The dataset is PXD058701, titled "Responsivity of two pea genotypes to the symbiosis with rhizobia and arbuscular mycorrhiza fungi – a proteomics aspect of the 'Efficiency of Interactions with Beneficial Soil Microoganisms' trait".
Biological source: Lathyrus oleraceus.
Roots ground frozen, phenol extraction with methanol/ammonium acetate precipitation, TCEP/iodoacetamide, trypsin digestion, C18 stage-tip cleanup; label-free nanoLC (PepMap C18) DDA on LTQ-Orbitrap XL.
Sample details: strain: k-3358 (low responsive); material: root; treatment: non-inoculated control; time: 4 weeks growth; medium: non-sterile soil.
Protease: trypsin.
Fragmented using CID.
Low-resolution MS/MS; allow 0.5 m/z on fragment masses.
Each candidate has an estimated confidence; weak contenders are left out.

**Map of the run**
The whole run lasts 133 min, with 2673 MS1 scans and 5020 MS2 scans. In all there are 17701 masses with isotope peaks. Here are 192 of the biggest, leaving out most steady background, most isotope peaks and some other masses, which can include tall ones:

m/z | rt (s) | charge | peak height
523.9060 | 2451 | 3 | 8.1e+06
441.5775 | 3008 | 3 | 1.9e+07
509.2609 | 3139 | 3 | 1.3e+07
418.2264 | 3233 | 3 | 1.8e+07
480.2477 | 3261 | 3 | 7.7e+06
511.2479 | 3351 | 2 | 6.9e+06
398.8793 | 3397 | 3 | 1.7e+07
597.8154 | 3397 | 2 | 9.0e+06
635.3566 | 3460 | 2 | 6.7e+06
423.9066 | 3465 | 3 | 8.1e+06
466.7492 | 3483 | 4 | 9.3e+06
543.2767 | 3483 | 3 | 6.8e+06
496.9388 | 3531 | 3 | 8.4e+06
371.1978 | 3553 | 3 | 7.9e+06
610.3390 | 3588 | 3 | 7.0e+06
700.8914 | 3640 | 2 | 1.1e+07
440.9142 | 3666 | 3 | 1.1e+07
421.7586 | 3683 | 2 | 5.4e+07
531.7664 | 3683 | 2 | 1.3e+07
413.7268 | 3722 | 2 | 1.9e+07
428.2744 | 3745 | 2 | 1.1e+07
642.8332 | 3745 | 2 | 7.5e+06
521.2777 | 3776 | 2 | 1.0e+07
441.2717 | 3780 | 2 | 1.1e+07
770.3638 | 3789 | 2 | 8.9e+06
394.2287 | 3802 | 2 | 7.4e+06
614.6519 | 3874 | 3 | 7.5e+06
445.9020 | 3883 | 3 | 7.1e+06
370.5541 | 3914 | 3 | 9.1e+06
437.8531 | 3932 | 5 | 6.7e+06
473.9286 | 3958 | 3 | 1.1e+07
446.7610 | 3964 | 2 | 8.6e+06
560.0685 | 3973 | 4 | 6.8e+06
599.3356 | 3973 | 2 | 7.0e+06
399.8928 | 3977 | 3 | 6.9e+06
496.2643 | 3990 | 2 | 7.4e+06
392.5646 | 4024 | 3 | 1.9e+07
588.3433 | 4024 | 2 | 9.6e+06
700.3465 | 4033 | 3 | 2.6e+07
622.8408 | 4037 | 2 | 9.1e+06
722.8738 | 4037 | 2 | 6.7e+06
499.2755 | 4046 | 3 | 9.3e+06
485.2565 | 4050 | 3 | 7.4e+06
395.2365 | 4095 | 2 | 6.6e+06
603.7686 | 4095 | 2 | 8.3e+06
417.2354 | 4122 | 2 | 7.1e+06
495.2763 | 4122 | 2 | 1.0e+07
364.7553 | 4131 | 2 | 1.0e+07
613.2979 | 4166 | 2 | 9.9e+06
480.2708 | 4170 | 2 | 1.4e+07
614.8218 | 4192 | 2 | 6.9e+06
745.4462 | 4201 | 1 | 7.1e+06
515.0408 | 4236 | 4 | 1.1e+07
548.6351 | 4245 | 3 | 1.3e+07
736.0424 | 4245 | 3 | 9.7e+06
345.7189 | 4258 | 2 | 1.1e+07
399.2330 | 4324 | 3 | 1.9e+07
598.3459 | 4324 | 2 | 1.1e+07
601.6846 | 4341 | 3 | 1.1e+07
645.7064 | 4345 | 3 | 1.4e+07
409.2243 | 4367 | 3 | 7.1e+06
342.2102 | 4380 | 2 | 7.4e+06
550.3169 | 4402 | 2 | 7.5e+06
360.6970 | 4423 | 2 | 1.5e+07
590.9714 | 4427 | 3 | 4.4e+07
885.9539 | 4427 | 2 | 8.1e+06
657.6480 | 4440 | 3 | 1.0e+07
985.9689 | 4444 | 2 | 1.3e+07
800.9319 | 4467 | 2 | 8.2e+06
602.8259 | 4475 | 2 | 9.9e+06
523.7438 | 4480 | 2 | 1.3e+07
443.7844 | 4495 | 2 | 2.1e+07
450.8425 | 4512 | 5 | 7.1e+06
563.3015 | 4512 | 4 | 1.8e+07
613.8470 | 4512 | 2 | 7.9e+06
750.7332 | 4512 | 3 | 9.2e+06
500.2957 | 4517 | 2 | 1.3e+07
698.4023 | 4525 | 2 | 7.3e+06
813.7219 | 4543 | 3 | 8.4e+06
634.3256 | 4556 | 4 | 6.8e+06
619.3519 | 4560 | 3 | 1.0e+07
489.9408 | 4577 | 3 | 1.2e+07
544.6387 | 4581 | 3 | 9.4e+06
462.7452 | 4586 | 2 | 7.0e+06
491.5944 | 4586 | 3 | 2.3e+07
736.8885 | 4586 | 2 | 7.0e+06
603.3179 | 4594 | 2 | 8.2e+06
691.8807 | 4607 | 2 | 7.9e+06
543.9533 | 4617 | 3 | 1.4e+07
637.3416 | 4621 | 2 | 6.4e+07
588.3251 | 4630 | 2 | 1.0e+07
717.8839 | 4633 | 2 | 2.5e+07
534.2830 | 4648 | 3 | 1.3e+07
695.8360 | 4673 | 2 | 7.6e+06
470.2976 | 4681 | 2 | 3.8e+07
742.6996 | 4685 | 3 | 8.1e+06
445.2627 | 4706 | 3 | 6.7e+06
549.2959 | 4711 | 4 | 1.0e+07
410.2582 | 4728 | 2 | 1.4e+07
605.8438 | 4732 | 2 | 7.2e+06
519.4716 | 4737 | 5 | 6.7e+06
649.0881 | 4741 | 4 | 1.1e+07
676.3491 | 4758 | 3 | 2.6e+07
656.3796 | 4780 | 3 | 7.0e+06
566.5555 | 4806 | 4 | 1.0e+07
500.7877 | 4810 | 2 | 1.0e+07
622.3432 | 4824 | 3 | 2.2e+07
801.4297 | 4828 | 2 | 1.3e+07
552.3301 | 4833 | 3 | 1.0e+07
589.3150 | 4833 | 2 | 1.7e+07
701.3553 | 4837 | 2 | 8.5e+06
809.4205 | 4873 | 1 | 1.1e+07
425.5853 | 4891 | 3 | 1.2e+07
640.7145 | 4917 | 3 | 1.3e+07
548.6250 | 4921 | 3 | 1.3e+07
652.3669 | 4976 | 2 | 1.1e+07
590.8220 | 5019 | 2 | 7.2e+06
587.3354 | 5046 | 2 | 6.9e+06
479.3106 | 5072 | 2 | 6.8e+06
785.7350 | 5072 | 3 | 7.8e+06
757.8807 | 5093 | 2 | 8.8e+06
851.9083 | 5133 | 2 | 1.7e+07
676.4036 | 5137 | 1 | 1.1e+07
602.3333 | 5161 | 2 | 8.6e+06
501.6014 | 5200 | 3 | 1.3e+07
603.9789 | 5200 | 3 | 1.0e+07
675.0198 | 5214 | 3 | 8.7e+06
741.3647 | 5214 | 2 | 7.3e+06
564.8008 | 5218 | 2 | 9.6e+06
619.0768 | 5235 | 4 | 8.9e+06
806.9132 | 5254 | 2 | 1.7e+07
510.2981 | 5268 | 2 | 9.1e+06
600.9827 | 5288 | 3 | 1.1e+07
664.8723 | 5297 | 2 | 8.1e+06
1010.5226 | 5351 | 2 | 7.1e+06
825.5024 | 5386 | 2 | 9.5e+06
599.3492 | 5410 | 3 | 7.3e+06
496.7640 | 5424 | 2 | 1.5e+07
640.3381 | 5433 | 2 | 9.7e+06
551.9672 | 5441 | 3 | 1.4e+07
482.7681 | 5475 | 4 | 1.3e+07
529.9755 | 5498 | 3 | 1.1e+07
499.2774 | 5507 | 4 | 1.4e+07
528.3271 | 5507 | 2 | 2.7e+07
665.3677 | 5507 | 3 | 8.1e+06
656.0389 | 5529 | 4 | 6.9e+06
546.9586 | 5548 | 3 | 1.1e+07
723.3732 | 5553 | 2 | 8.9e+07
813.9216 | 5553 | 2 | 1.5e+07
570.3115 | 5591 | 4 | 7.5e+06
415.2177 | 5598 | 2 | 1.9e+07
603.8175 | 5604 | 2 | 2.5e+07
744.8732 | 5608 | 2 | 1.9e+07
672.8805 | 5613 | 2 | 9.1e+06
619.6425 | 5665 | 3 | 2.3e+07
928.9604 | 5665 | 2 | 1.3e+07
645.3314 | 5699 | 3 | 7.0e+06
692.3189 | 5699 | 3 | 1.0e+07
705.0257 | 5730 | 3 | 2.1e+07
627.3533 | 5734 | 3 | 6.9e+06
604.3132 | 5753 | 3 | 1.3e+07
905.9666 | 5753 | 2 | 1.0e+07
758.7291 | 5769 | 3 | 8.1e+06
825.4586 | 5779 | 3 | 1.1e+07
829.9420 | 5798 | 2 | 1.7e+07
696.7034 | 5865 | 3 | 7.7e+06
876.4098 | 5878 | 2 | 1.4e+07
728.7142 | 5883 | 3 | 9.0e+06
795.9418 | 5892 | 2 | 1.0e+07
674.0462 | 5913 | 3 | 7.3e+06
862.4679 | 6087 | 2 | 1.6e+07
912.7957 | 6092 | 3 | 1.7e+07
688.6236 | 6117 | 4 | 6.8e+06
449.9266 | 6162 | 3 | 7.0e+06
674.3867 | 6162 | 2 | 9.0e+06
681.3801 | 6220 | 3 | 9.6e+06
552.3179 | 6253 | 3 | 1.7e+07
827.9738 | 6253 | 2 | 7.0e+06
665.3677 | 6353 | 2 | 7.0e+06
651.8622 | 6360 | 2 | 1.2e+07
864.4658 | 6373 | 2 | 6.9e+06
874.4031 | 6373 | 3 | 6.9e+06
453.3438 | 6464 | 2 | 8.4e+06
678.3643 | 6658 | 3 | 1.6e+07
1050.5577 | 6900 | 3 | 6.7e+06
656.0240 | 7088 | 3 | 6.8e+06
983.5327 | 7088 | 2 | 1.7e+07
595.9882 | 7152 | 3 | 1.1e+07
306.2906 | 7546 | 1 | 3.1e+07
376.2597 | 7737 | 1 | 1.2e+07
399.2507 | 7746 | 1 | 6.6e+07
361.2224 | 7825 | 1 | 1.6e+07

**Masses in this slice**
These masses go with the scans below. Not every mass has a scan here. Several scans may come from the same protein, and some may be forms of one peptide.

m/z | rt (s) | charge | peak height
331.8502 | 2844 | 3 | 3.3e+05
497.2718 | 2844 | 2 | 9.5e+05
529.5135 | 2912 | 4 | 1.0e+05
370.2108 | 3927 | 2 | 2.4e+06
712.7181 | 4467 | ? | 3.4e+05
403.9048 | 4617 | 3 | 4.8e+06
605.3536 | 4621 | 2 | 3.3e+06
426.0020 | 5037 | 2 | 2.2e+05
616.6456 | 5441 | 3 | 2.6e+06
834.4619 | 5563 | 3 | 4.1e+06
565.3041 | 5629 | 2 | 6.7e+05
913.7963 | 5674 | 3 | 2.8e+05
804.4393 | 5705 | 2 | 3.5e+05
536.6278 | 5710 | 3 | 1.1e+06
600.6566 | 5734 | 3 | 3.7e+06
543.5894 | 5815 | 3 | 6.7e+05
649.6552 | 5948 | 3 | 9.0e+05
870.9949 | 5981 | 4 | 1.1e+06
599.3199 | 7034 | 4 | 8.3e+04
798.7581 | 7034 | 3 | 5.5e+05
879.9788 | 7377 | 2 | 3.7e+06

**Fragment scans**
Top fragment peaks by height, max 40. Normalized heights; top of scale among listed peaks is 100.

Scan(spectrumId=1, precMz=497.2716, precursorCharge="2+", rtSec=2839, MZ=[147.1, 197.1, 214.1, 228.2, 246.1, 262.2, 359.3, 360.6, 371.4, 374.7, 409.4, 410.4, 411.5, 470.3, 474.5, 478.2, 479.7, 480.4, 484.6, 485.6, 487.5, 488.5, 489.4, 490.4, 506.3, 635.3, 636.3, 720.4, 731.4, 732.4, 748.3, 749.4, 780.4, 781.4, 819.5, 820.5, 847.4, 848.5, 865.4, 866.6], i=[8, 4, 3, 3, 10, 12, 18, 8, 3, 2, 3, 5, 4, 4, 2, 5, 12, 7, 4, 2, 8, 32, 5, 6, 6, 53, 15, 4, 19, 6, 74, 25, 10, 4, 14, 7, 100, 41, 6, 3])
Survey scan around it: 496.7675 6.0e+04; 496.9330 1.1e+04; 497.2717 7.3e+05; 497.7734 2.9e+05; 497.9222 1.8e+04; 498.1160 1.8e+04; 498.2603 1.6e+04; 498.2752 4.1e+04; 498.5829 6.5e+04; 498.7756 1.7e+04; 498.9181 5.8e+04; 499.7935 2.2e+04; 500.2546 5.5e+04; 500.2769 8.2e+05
Assignment: GRYEEIVK
Reliability: 99%
Protein: Elongation factor 1-alpha (KIW84_012118, A0A9D5BGT4)
Assignments: b7 = 847.4; b6 = 748.3; b5 = 635.3; b7 13C = 848.5; precursor-H2O++ = 488.5; b6 13C = 749.4; b6-NH3 = 731.4; y3 = 359.3; b5 13C = 636.3; a7 = 819.5; y2 = 246.1; y6 = 780.4; y1 = 147.1; b6-NH3 13C = 732.4; b4 = 506.3; a4 = 478.2; y6 13C = 781.4; a6 = 720.4; b2-NH3 = 197.1; y4-H2O = 470.3; b2 = 214.1; y2-H2O = 228.2

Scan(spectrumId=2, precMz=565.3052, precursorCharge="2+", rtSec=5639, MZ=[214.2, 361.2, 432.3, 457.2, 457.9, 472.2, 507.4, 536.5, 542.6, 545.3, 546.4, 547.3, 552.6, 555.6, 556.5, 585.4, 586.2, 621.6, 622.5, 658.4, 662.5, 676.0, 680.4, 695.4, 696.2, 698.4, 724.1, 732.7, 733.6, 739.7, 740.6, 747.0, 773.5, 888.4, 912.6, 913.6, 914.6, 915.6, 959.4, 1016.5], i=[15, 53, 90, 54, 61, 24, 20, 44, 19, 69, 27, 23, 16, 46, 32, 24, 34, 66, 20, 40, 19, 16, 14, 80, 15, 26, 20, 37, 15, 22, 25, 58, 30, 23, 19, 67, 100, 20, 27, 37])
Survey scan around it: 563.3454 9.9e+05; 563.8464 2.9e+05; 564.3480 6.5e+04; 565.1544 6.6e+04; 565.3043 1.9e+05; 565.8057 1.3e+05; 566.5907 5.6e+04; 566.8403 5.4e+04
Assignment: no peptide assigned

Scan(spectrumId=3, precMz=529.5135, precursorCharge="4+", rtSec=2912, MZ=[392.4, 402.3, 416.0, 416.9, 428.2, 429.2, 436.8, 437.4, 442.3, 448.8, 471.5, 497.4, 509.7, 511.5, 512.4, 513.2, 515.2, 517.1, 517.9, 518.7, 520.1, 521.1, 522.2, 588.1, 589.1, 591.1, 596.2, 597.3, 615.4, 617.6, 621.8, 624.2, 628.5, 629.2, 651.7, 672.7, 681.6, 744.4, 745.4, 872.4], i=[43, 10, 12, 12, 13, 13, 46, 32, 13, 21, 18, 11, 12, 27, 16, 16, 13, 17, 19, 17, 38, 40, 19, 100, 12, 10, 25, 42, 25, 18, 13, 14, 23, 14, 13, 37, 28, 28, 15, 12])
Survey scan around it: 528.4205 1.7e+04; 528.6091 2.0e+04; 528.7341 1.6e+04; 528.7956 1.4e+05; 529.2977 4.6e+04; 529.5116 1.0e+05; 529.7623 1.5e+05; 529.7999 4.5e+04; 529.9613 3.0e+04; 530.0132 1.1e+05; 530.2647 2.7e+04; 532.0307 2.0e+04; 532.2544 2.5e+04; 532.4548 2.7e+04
Assignment: unidentified

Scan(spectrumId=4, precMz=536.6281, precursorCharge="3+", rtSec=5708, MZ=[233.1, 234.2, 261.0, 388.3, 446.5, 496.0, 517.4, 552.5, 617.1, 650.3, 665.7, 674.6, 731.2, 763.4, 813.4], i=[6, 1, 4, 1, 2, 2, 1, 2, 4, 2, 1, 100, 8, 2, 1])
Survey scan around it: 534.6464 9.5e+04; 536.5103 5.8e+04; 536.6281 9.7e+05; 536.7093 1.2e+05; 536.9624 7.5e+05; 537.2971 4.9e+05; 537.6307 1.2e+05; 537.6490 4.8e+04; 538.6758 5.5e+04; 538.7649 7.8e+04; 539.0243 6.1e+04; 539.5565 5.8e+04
Assignment: FIDELVKIDFPGSK
Reliability: 99%
Protein: Plasma membrane-associated cation-binding protein 1 (KIW84_014233, A0A9D5BM68)
Assignments: y12++ = 674.6; a2 = 233.1; y11++ = 617.1; b2 = 261.0; y8++ = 446.5; y6 = 650.3; y9++ = 496.0; y7 = 763.4

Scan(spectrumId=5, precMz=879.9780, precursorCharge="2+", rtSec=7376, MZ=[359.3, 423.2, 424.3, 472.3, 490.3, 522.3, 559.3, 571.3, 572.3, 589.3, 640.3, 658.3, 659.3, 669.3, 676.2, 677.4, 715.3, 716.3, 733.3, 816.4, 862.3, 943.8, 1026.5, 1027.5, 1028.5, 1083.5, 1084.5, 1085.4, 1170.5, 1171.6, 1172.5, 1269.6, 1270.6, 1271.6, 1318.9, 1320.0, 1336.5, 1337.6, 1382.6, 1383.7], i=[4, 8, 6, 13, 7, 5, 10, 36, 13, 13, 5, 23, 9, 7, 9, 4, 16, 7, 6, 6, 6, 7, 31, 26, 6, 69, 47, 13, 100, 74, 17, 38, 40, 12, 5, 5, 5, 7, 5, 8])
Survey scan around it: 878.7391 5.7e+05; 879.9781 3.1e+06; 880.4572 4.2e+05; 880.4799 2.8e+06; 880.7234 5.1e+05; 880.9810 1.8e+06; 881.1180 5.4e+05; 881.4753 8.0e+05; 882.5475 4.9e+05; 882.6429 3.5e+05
Assignment: FGTALVSGPIFFVFEK
Reliability: 99%
Protein: Plasma membrane-associated cation-binding protein 1 (KIW84_014233, A0A9D5BM68)
Assignments: y10 = 1170.5; y10 13C = 1171.6; y9 = 1083.5; y9 13C = 1084.5; y11 = 1269.6; b6-H2O = 571.3; y8 = 1026.5; b7-H2O = 658.3; b8-H2O = 715.3; b5-H2O = 472.3; b6 = 589.3; b6-H2O 13C = 572.3; b7-H2O 13C = 659.3; b7 = 676.2; y3 = 423.2; y5 = 669.3; b8-H2O 13C = 716.3; b5 = 490.3; y6 = 816.4; b8 = 733.3; y12 = 1382.6; y4 = 522.3; b7 13C = 677.4

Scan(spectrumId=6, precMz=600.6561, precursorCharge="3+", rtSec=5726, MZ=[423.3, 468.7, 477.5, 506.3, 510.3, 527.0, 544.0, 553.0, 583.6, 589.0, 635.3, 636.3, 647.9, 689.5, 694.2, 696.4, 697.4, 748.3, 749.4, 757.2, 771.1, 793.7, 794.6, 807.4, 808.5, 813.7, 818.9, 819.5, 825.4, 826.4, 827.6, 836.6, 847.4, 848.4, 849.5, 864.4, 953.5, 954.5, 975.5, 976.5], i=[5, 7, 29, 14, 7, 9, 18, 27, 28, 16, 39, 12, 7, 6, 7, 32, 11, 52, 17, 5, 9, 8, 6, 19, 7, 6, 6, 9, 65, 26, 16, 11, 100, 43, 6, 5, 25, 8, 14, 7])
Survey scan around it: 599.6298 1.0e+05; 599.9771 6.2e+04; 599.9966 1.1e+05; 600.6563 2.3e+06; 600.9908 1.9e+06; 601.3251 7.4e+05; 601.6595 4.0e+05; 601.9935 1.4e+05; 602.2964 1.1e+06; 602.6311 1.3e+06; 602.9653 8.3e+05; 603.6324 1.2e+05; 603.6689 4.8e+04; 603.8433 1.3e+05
Compared with scan 1, the neutral mass is about 806.42 Da heavier. Shared peaks include scan 1's b4, b5, b6 and b7. Shifted by that mass: that scan's y1 to 953.5 (y8 here).
Assignment: GRYEEIVKEVSSYLK
Reliability: 50%
Also possible: ARYDEIVKEVSSYLK, 45%
Protein: Elongation factor 1-alpha (KIW84_012118, A0A9D5BGT4), if the peptide is right
Assignments for the first candidate: b7 = 847.4; y7 = 825.4; b6 = 748.3; b7 13C = 848.4; b5 = 635.3; y6 = 696.4; y8++ = 477.5; y10++ = 583.6; b9++ = 553.0; y7 13C = 826.4; y8 = 953.5; y7-H2O = 807.4; b9-H2O++ = 544.0; b6 13C = 749.4; b4 = 506.3; b8 = 975.5; b5 13C = 636.3; y6 13C = 697.4; y9++ = 527.0; b13++ = 771.1; y8 13C = 954.5; y4 = 510.3; y7-H2O 13C = 808.5; b8 13C = 976.5; y11++ = 647.9; b12++ = 689.5; y3 = 423.3

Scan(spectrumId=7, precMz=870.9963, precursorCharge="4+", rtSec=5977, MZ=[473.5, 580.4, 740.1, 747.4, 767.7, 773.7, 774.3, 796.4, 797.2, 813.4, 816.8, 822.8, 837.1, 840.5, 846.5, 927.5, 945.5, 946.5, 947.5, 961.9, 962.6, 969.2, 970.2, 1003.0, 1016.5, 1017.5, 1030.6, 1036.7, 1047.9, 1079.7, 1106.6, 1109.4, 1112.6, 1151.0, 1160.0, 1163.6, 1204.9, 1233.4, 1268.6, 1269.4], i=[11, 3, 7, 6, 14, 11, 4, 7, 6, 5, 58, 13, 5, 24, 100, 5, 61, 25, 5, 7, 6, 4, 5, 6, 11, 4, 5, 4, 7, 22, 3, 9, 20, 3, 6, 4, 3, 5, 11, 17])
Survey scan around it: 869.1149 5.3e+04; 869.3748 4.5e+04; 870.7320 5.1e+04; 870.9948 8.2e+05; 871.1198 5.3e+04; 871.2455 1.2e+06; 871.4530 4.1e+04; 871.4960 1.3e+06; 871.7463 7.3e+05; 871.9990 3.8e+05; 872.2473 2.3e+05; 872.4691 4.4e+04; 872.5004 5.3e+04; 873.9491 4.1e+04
Assignment: IGGIGTVPVGRVETGVVKPGMLVTFAPTGLTTEVK
Reliability: 90%
Protein: Elongation factor 1-alpha (KIW84_012118, A0A9D5BGT4)
Assignments: b26+++ = 846.5; y9 = 945.5; b25-H2O+++ or b25-NH3+++ = 816.8; y9 13C = 946.5; b34+++ = 1112.6; b25+++ = 822.8; b24+++ = 773.7; y9++ = 473.5; y10 = 1016.5; b26++ = 1268.6; b23++ = 1109.4; b17++ = 796.4; y7 = 747.4; b24++ = 1160.0; b21++ = 1003.0; b25++ = 1233.4; y9-H2O = 927.5; y10 13C = 1017.5; y11 = 1163.6; b12 = 1106.6; b7-H2O = 580.4

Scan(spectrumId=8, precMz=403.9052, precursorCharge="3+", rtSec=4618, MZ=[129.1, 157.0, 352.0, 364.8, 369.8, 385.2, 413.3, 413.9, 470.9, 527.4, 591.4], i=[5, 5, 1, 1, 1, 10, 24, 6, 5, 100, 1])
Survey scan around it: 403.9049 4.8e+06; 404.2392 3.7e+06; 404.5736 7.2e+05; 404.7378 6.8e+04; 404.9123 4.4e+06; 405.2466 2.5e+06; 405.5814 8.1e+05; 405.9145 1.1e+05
Assignment: GVIDPHFVVVK
Reliability: 99%
Protein: Leghemoglobin Lb120-8 (Q9SAZ1)
Assignments: y9++ = 527.4; y7++ = 413.3; b4 = 385.2; b2 = 157.0; y8++ = 470.9; y5 = 591.4

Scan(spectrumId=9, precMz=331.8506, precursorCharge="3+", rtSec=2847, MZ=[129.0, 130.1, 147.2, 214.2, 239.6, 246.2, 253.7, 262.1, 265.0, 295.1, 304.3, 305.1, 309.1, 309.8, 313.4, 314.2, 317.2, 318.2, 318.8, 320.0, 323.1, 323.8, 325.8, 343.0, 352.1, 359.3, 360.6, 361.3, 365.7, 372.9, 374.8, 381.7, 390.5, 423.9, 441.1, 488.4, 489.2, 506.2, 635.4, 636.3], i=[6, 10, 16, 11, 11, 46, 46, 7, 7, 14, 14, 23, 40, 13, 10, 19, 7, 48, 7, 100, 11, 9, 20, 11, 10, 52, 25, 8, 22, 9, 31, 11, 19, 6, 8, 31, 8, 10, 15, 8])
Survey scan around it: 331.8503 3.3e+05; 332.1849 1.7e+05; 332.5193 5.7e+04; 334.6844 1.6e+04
The same neutral mass as scan 1, at another charge and at about the same time. Shared peaks include that scan's b2, b4, b5, y1, y2 and y3.
Assignment: GRYEEIVK
Reliability: 90%
Also possible: ARYDEIVK, 10%
Protein: Elongation factor 1-alpha (KIW84_012118, A0A9D5BGT4)
Assignments for the first candidate: y3 = 359.3; b5++ = 318.2; y2 = 246.2; b4++ = 253.7; y5++ or b5-H2O++ = 309.1; b6++ = 374.8; y4 = 488.4; y1 = 147.2; b5 = 635.4; b2 = 214.2; b4 = 506.2; b5 13C = 636.3; y4 13C = 489.2

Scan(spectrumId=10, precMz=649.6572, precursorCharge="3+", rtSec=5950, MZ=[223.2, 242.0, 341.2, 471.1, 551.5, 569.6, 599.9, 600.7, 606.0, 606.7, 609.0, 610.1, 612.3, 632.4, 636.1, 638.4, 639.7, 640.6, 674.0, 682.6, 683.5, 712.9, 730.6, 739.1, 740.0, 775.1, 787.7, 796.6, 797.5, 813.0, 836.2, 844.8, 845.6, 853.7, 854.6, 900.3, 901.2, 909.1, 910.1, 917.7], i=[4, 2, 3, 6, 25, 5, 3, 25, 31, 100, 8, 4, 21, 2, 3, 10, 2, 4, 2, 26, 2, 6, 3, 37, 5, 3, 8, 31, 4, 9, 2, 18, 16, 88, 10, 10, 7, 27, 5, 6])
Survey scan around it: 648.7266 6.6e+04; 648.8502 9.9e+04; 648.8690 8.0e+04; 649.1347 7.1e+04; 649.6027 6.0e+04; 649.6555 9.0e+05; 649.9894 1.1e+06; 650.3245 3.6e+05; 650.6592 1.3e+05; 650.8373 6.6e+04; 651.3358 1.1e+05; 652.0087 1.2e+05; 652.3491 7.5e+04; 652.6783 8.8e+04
Assignment: no confident match

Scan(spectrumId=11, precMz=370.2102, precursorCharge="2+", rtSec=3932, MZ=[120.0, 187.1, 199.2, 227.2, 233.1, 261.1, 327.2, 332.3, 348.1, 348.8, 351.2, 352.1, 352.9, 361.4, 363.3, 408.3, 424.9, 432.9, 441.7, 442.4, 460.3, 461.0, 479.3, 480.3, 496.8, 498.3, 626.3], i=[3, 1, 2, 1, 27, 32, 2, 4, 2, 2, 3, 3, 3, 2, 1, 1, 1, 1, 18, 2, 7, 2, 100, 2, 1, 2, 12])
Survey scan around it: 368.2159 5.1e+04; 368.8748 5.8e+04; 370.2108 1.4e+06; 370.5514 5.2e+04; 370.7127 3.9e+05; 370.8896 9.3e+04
Assignment: FALFGGK
Reliability: 60%
Also possible: something unlisted, 40%
Protein: Uncharacterized protein (KIW84_031164, A0A9D5AUW9), if the peptide is right
Assignments: b4 = 479.3; y3 = 261.1; b3 = 332.3; precursor-H2O++ = 361.4; b4 13C = 480.3

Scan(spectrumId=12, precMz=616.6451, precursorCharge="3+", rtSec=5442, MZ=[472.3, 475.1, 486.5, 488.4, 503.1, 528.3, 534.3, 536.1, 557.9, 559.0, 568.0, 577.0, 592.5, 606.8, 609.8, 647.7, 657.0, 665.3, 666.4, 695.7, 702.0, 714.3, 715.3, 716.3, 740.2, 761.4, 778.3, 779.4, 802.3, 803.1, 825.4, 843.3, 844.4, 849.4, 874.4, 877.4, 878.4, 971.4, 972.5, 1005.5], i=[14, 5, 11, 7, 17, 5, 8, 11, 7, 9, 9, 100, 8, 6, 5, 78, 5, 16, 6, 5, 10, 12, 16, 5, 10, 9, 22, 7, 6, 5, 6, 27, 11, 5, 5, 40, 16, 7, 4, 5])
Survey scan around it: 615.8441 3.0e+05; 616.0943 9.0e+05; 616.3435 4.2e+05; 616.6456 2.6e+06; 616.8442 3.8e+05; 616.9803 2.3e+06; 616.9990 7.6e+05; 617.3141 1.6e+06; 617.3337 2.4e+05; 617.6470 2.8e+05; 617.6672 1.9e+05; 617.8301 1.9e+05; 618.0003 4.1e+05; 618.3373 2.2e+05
Assignment: SRYEEIVKEVSSYMK
Reliability: 99%
Protein: a variant or close relative of Elongation factor 1-alpha (KIW84_012118, A0A9D5BGT4)
Assignments: y11-H2O++ = 647.7; b7 = 877.4; y7 = 843.3; b6 = 778.3; b8++ = 503.1; b5 = 665.3; b7 13C = 878.4; y6 = 714.3; y9++ or b4 = 536.1; y7 13C = 844.4; y8++ = 486.5; b6-NH3 = 761.4; b9++ or b14+++ = 568.0; b9-H2O++ = 559.0; y10++ = 592.5; b6 13C = 779.4; y8 = 971.4; y7-H2O = 825.4; b5 13C = 666.4; y11++ = 657.0; y13++ = 803.1; b8 = 1005.5; y4 = 528.3; y8 13C = 972.5

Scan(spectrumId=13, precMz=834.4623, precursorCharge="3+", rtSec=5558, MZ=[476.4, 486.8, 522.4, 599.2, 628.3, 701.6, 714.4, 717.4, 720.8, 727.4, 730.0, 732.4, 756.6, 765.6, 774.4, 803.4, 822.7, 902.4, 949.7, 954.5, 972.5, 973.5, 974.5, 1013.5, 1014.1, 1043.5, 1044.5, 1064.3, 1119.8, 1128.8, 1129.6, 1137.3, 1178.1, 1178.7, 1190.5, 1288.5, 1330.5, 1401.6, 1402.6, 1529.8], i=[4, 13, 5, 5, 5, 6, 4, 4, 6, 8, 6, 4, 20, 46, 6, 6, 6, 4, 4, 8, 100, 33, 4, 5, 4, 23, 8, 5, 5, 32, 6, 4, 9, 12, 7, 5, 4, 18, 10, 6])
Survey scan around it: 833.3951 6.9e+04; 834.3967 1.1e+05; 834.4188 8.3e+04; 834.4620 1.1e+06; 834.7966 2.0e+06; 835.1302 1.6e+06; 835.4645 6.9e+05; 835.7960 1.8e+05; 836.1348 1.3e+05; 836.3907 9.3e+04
Assignment: VETGVIKPGMVVTFAPTGLQTEVK
Reliability: 99%
Protein: a variant or close relative of Elongation factor 1-alpha (KIW84_012118, A0A9D5BGT4)
Assignments: y9 = 972.5; b15++ = 765.6; y9 13C = 973.5; b22++ = 1128.8; y10 = 1043.5; b15-H2O++ = 756.6; y9++ = 486.8; b23++ = 1178.1; y9-H2O = 954.5; y10 13C = 1044.5; b7 = 727.4; y11 = 1190.5; y7 = 774.4; b14++ = 730.0; b14-H2O++ = 720.8; b15 = 1529.8; b21++ = 1064.3; y10++ = 522.4; b6 = 599.2; b20++ = 1013.5; b19++ = 949.7; y4 = 476.4; y6 = 717.4; y22++ = 1137.3

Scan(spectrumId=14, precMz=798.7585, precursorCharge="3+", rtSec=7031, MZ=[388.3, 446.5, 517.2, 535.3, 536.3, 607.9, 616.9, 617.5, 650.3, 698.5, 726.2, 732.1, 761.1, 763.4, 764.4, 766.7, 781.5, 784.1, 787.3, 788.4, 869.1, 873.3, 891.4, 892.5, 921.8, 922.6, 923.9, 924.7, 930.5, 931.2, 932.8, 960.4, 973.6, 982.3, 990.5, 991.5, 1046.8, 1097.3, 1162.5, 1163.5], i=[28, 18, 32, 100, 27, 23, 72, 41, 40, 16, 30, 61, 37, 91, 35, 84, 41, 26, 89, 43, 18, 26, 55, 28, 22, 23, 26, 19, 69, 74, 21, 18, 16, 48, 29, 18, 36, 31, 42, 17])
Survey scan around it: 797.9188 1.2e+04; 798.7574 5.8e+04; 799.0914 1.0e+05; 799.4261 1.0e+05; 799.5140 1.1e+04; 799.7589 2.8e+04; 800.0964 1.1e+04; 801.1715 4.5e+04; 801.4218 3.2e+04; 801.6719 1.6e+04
Compared with scan 4, this peptide measures about 786.39 Da heavier. Shared peaks include scan 4's y6, y7, y8++ and y11++.
Assignment: NSTEVQKFIDELVKIDFPGSK
Reliability: 99%
Protein: Plasma membrane-associated cation-binding protein 1 (KIW84_014233, A0A9D5BM68)
Assignments: y5 = 535.3; y7 = 763.4; b7 = 787.3; y11++ = 616.9; b16++ = 930.5; y19+++ = 732.1; y8 = 891.4; y17++ = 982.3; b7 13C = 788.4; b10 = 1162.5; y6 = 650.3; y20+++ = 761.1; y18++ = 1046.8; y7 13C = 764.4; y19++ = 1097.3; y9 = 990.5; y4 = 388.3; y8 13C = 892.5; y5 13C = 536.3; b15++ = 873.3; y11-H2O++ = 607.9; y16++ = 932.8; y9 13C = 991.5; y8++ = 446.5; b10 13C = 1163.5; y18+++ = 698.5

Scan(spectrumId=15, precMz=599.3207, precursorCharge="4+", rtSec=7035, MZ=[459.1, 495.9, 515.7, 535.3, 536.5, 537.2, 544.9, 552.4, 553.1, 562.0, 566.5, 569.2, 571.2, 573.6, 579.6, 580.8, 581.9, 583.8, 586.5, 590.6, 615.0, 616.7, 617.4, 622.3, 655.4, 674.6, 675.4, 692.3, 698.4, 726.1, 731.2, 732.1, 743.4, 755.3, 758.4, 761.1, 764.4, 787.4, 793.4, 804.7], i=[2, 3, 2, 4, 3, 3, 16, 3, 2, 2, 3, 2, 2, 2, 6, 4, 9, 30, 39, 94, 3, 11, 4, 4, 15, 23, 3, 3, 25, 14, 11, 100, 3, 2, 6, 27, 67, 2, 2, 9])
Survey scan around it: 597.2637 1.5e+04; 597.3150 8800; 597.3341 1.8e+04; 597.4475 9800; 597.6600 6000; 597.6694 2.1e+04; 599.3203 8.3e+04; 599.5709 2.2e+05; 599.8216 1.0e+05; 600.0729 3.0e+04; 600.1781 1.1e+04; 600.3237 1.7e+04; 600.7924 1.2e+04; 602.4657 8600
Same neutral mass as scan 14, in a different charge state and at about the same time. Recurring here: that scan's b7, y5, y18+++, y19+++ and y20+++.
Assignment: NSTEVQKFIDELVKIDFPGSK
Reliability: 99%
Protein: Plasma membrane-associated cation-binding protein 1 (KIW84_014233, A0A9D5BM68)
Assignments: y19+++ = 732.1; y20+++ = 761.1; y18+++ = 698.4; y12++ = 674.6; b14+++ = 544.9; y17+++ = 655.4; y13++ = 731.2; b10++ = 581.9; y14++ = 804.7; y5 = 535.3; y10++ = 552.4; b7 = 787.4

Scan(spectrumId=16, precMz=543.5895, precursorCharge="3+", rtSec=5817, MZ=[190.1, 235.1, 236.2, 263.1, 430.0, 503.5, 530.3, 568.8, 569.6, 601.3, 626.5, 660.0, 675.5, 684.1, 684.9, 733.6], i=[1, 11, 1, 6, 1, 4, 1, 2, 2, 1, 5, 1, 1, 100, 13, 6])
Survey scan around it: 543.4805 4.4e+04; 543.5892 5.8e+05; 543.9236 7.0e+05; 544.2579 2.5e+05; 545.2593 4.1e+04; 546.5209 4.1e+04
Assignment: YVDDMFSGIAAHFR
Reliability: 99%
Protein: Glutathione S-transferase (KIW84_064620, A0A9D4WAR8)
Assignments: y12++ = 684.1; a2 = 235.1; y13++ = 733.6; b2 = 263.1; y11++ = 626.5; y9++ = 503.5; y10++ = 568.8

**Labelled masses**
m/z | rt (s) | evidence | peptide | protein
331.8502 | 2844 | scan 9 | GRYEEIVK | Elongation factor 1-alpha (A0A9D5BGT4)
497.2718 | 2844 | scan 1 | GRYEEIVK | Elongation factor 1-alpha (A0A9D5BGT4)
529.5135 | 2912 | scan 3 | not assigned | -
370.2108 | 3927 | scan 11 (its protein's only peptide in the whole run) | FALFGGK (uncertain) | Uncharacterized protein (A0A9D5AUW9), if the peptide is right (rests on one peptide)
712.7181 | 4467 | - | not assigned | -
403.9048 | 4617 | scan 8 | GVIDPHFVVVK | Leghemoglobin Lb120-8 (Q9SAZ1)
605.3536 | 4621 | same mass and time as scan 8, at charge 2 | GVIDPHFVVVK | Leghemoglobin Lb120-8 (Q9SAZ1)
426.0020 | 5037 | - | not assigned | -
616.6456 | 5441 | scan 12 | SRYEEIVKEVSSYMK | a variant or close relative of Elongation factor 1-alpha (A0A9D5BGT4)
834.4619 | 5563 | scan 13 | VETGVIKPGMVVTFAPTGLQTEVK | a variant or close relative of Elongation factor 1-alpha (A0A9D5BGT4)
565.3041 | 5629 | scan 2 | not assigned | -
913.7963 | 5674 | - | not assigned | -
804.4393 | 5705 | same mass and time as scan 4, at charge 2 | FIDELVKIDFPGSK | Plasma membrane-associated cation-binding protein 1 (A0A9D5BM68)
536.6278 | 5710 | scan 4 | FIDELVKIDFPGSK | Plasma membrane-associated cation-binding protein 1 (A0A9D5BM68)
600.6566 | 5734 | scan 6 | GRYEEIVKEVSSYLK (uncertain) | Elongation factor 1-alpha (A0A9D5BGT4), if the peptide is right
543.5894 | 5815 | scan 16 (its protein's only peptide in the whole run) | YVDDMFSGIAAHFR | Glutathione S-transferase (A0A9D4WAR8) (rests on one peptide)
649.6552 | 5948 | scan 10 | not assigned | -
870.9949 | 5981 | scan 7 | IGGIGTVPVGRVETGVVKPGMLVTFAPTGLTTEVK | Elongation factor 1-alpha (A0A9D5BGT4)
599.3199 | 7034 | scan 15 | NSTEVQKFIDELVKIDFPGSK | Plasma membrane-associated cation-binding protein 1 (A0A9D5BM68)
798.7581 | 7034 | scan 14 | NSTEVQKFIDELVKIDFPGSK | Plasma membrane-associated cation-binding protein 1 (A0A9D5BM68)
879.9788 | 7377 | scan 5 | FGTALVSGPIFFVFEK | Plasma membrane-associated cation-binding protein 1 (A0A9D5BM68)

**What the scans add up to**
- Scans 1, 7, 9, 12 and 13: 4 peptides of Elongation factor 1-alpha (KIW84_012118, A0A9D5BGT4) or of its close relatives. Scan 6 may belong here too.
- Scans 4, 5, 14 and 15: 3 peptides of Plasma membrane-associated cation-binding protein 1 (KIW84_014233, A0A9D5BM68). These scans cover residues 81-101 and 110-125 of its 209 residues.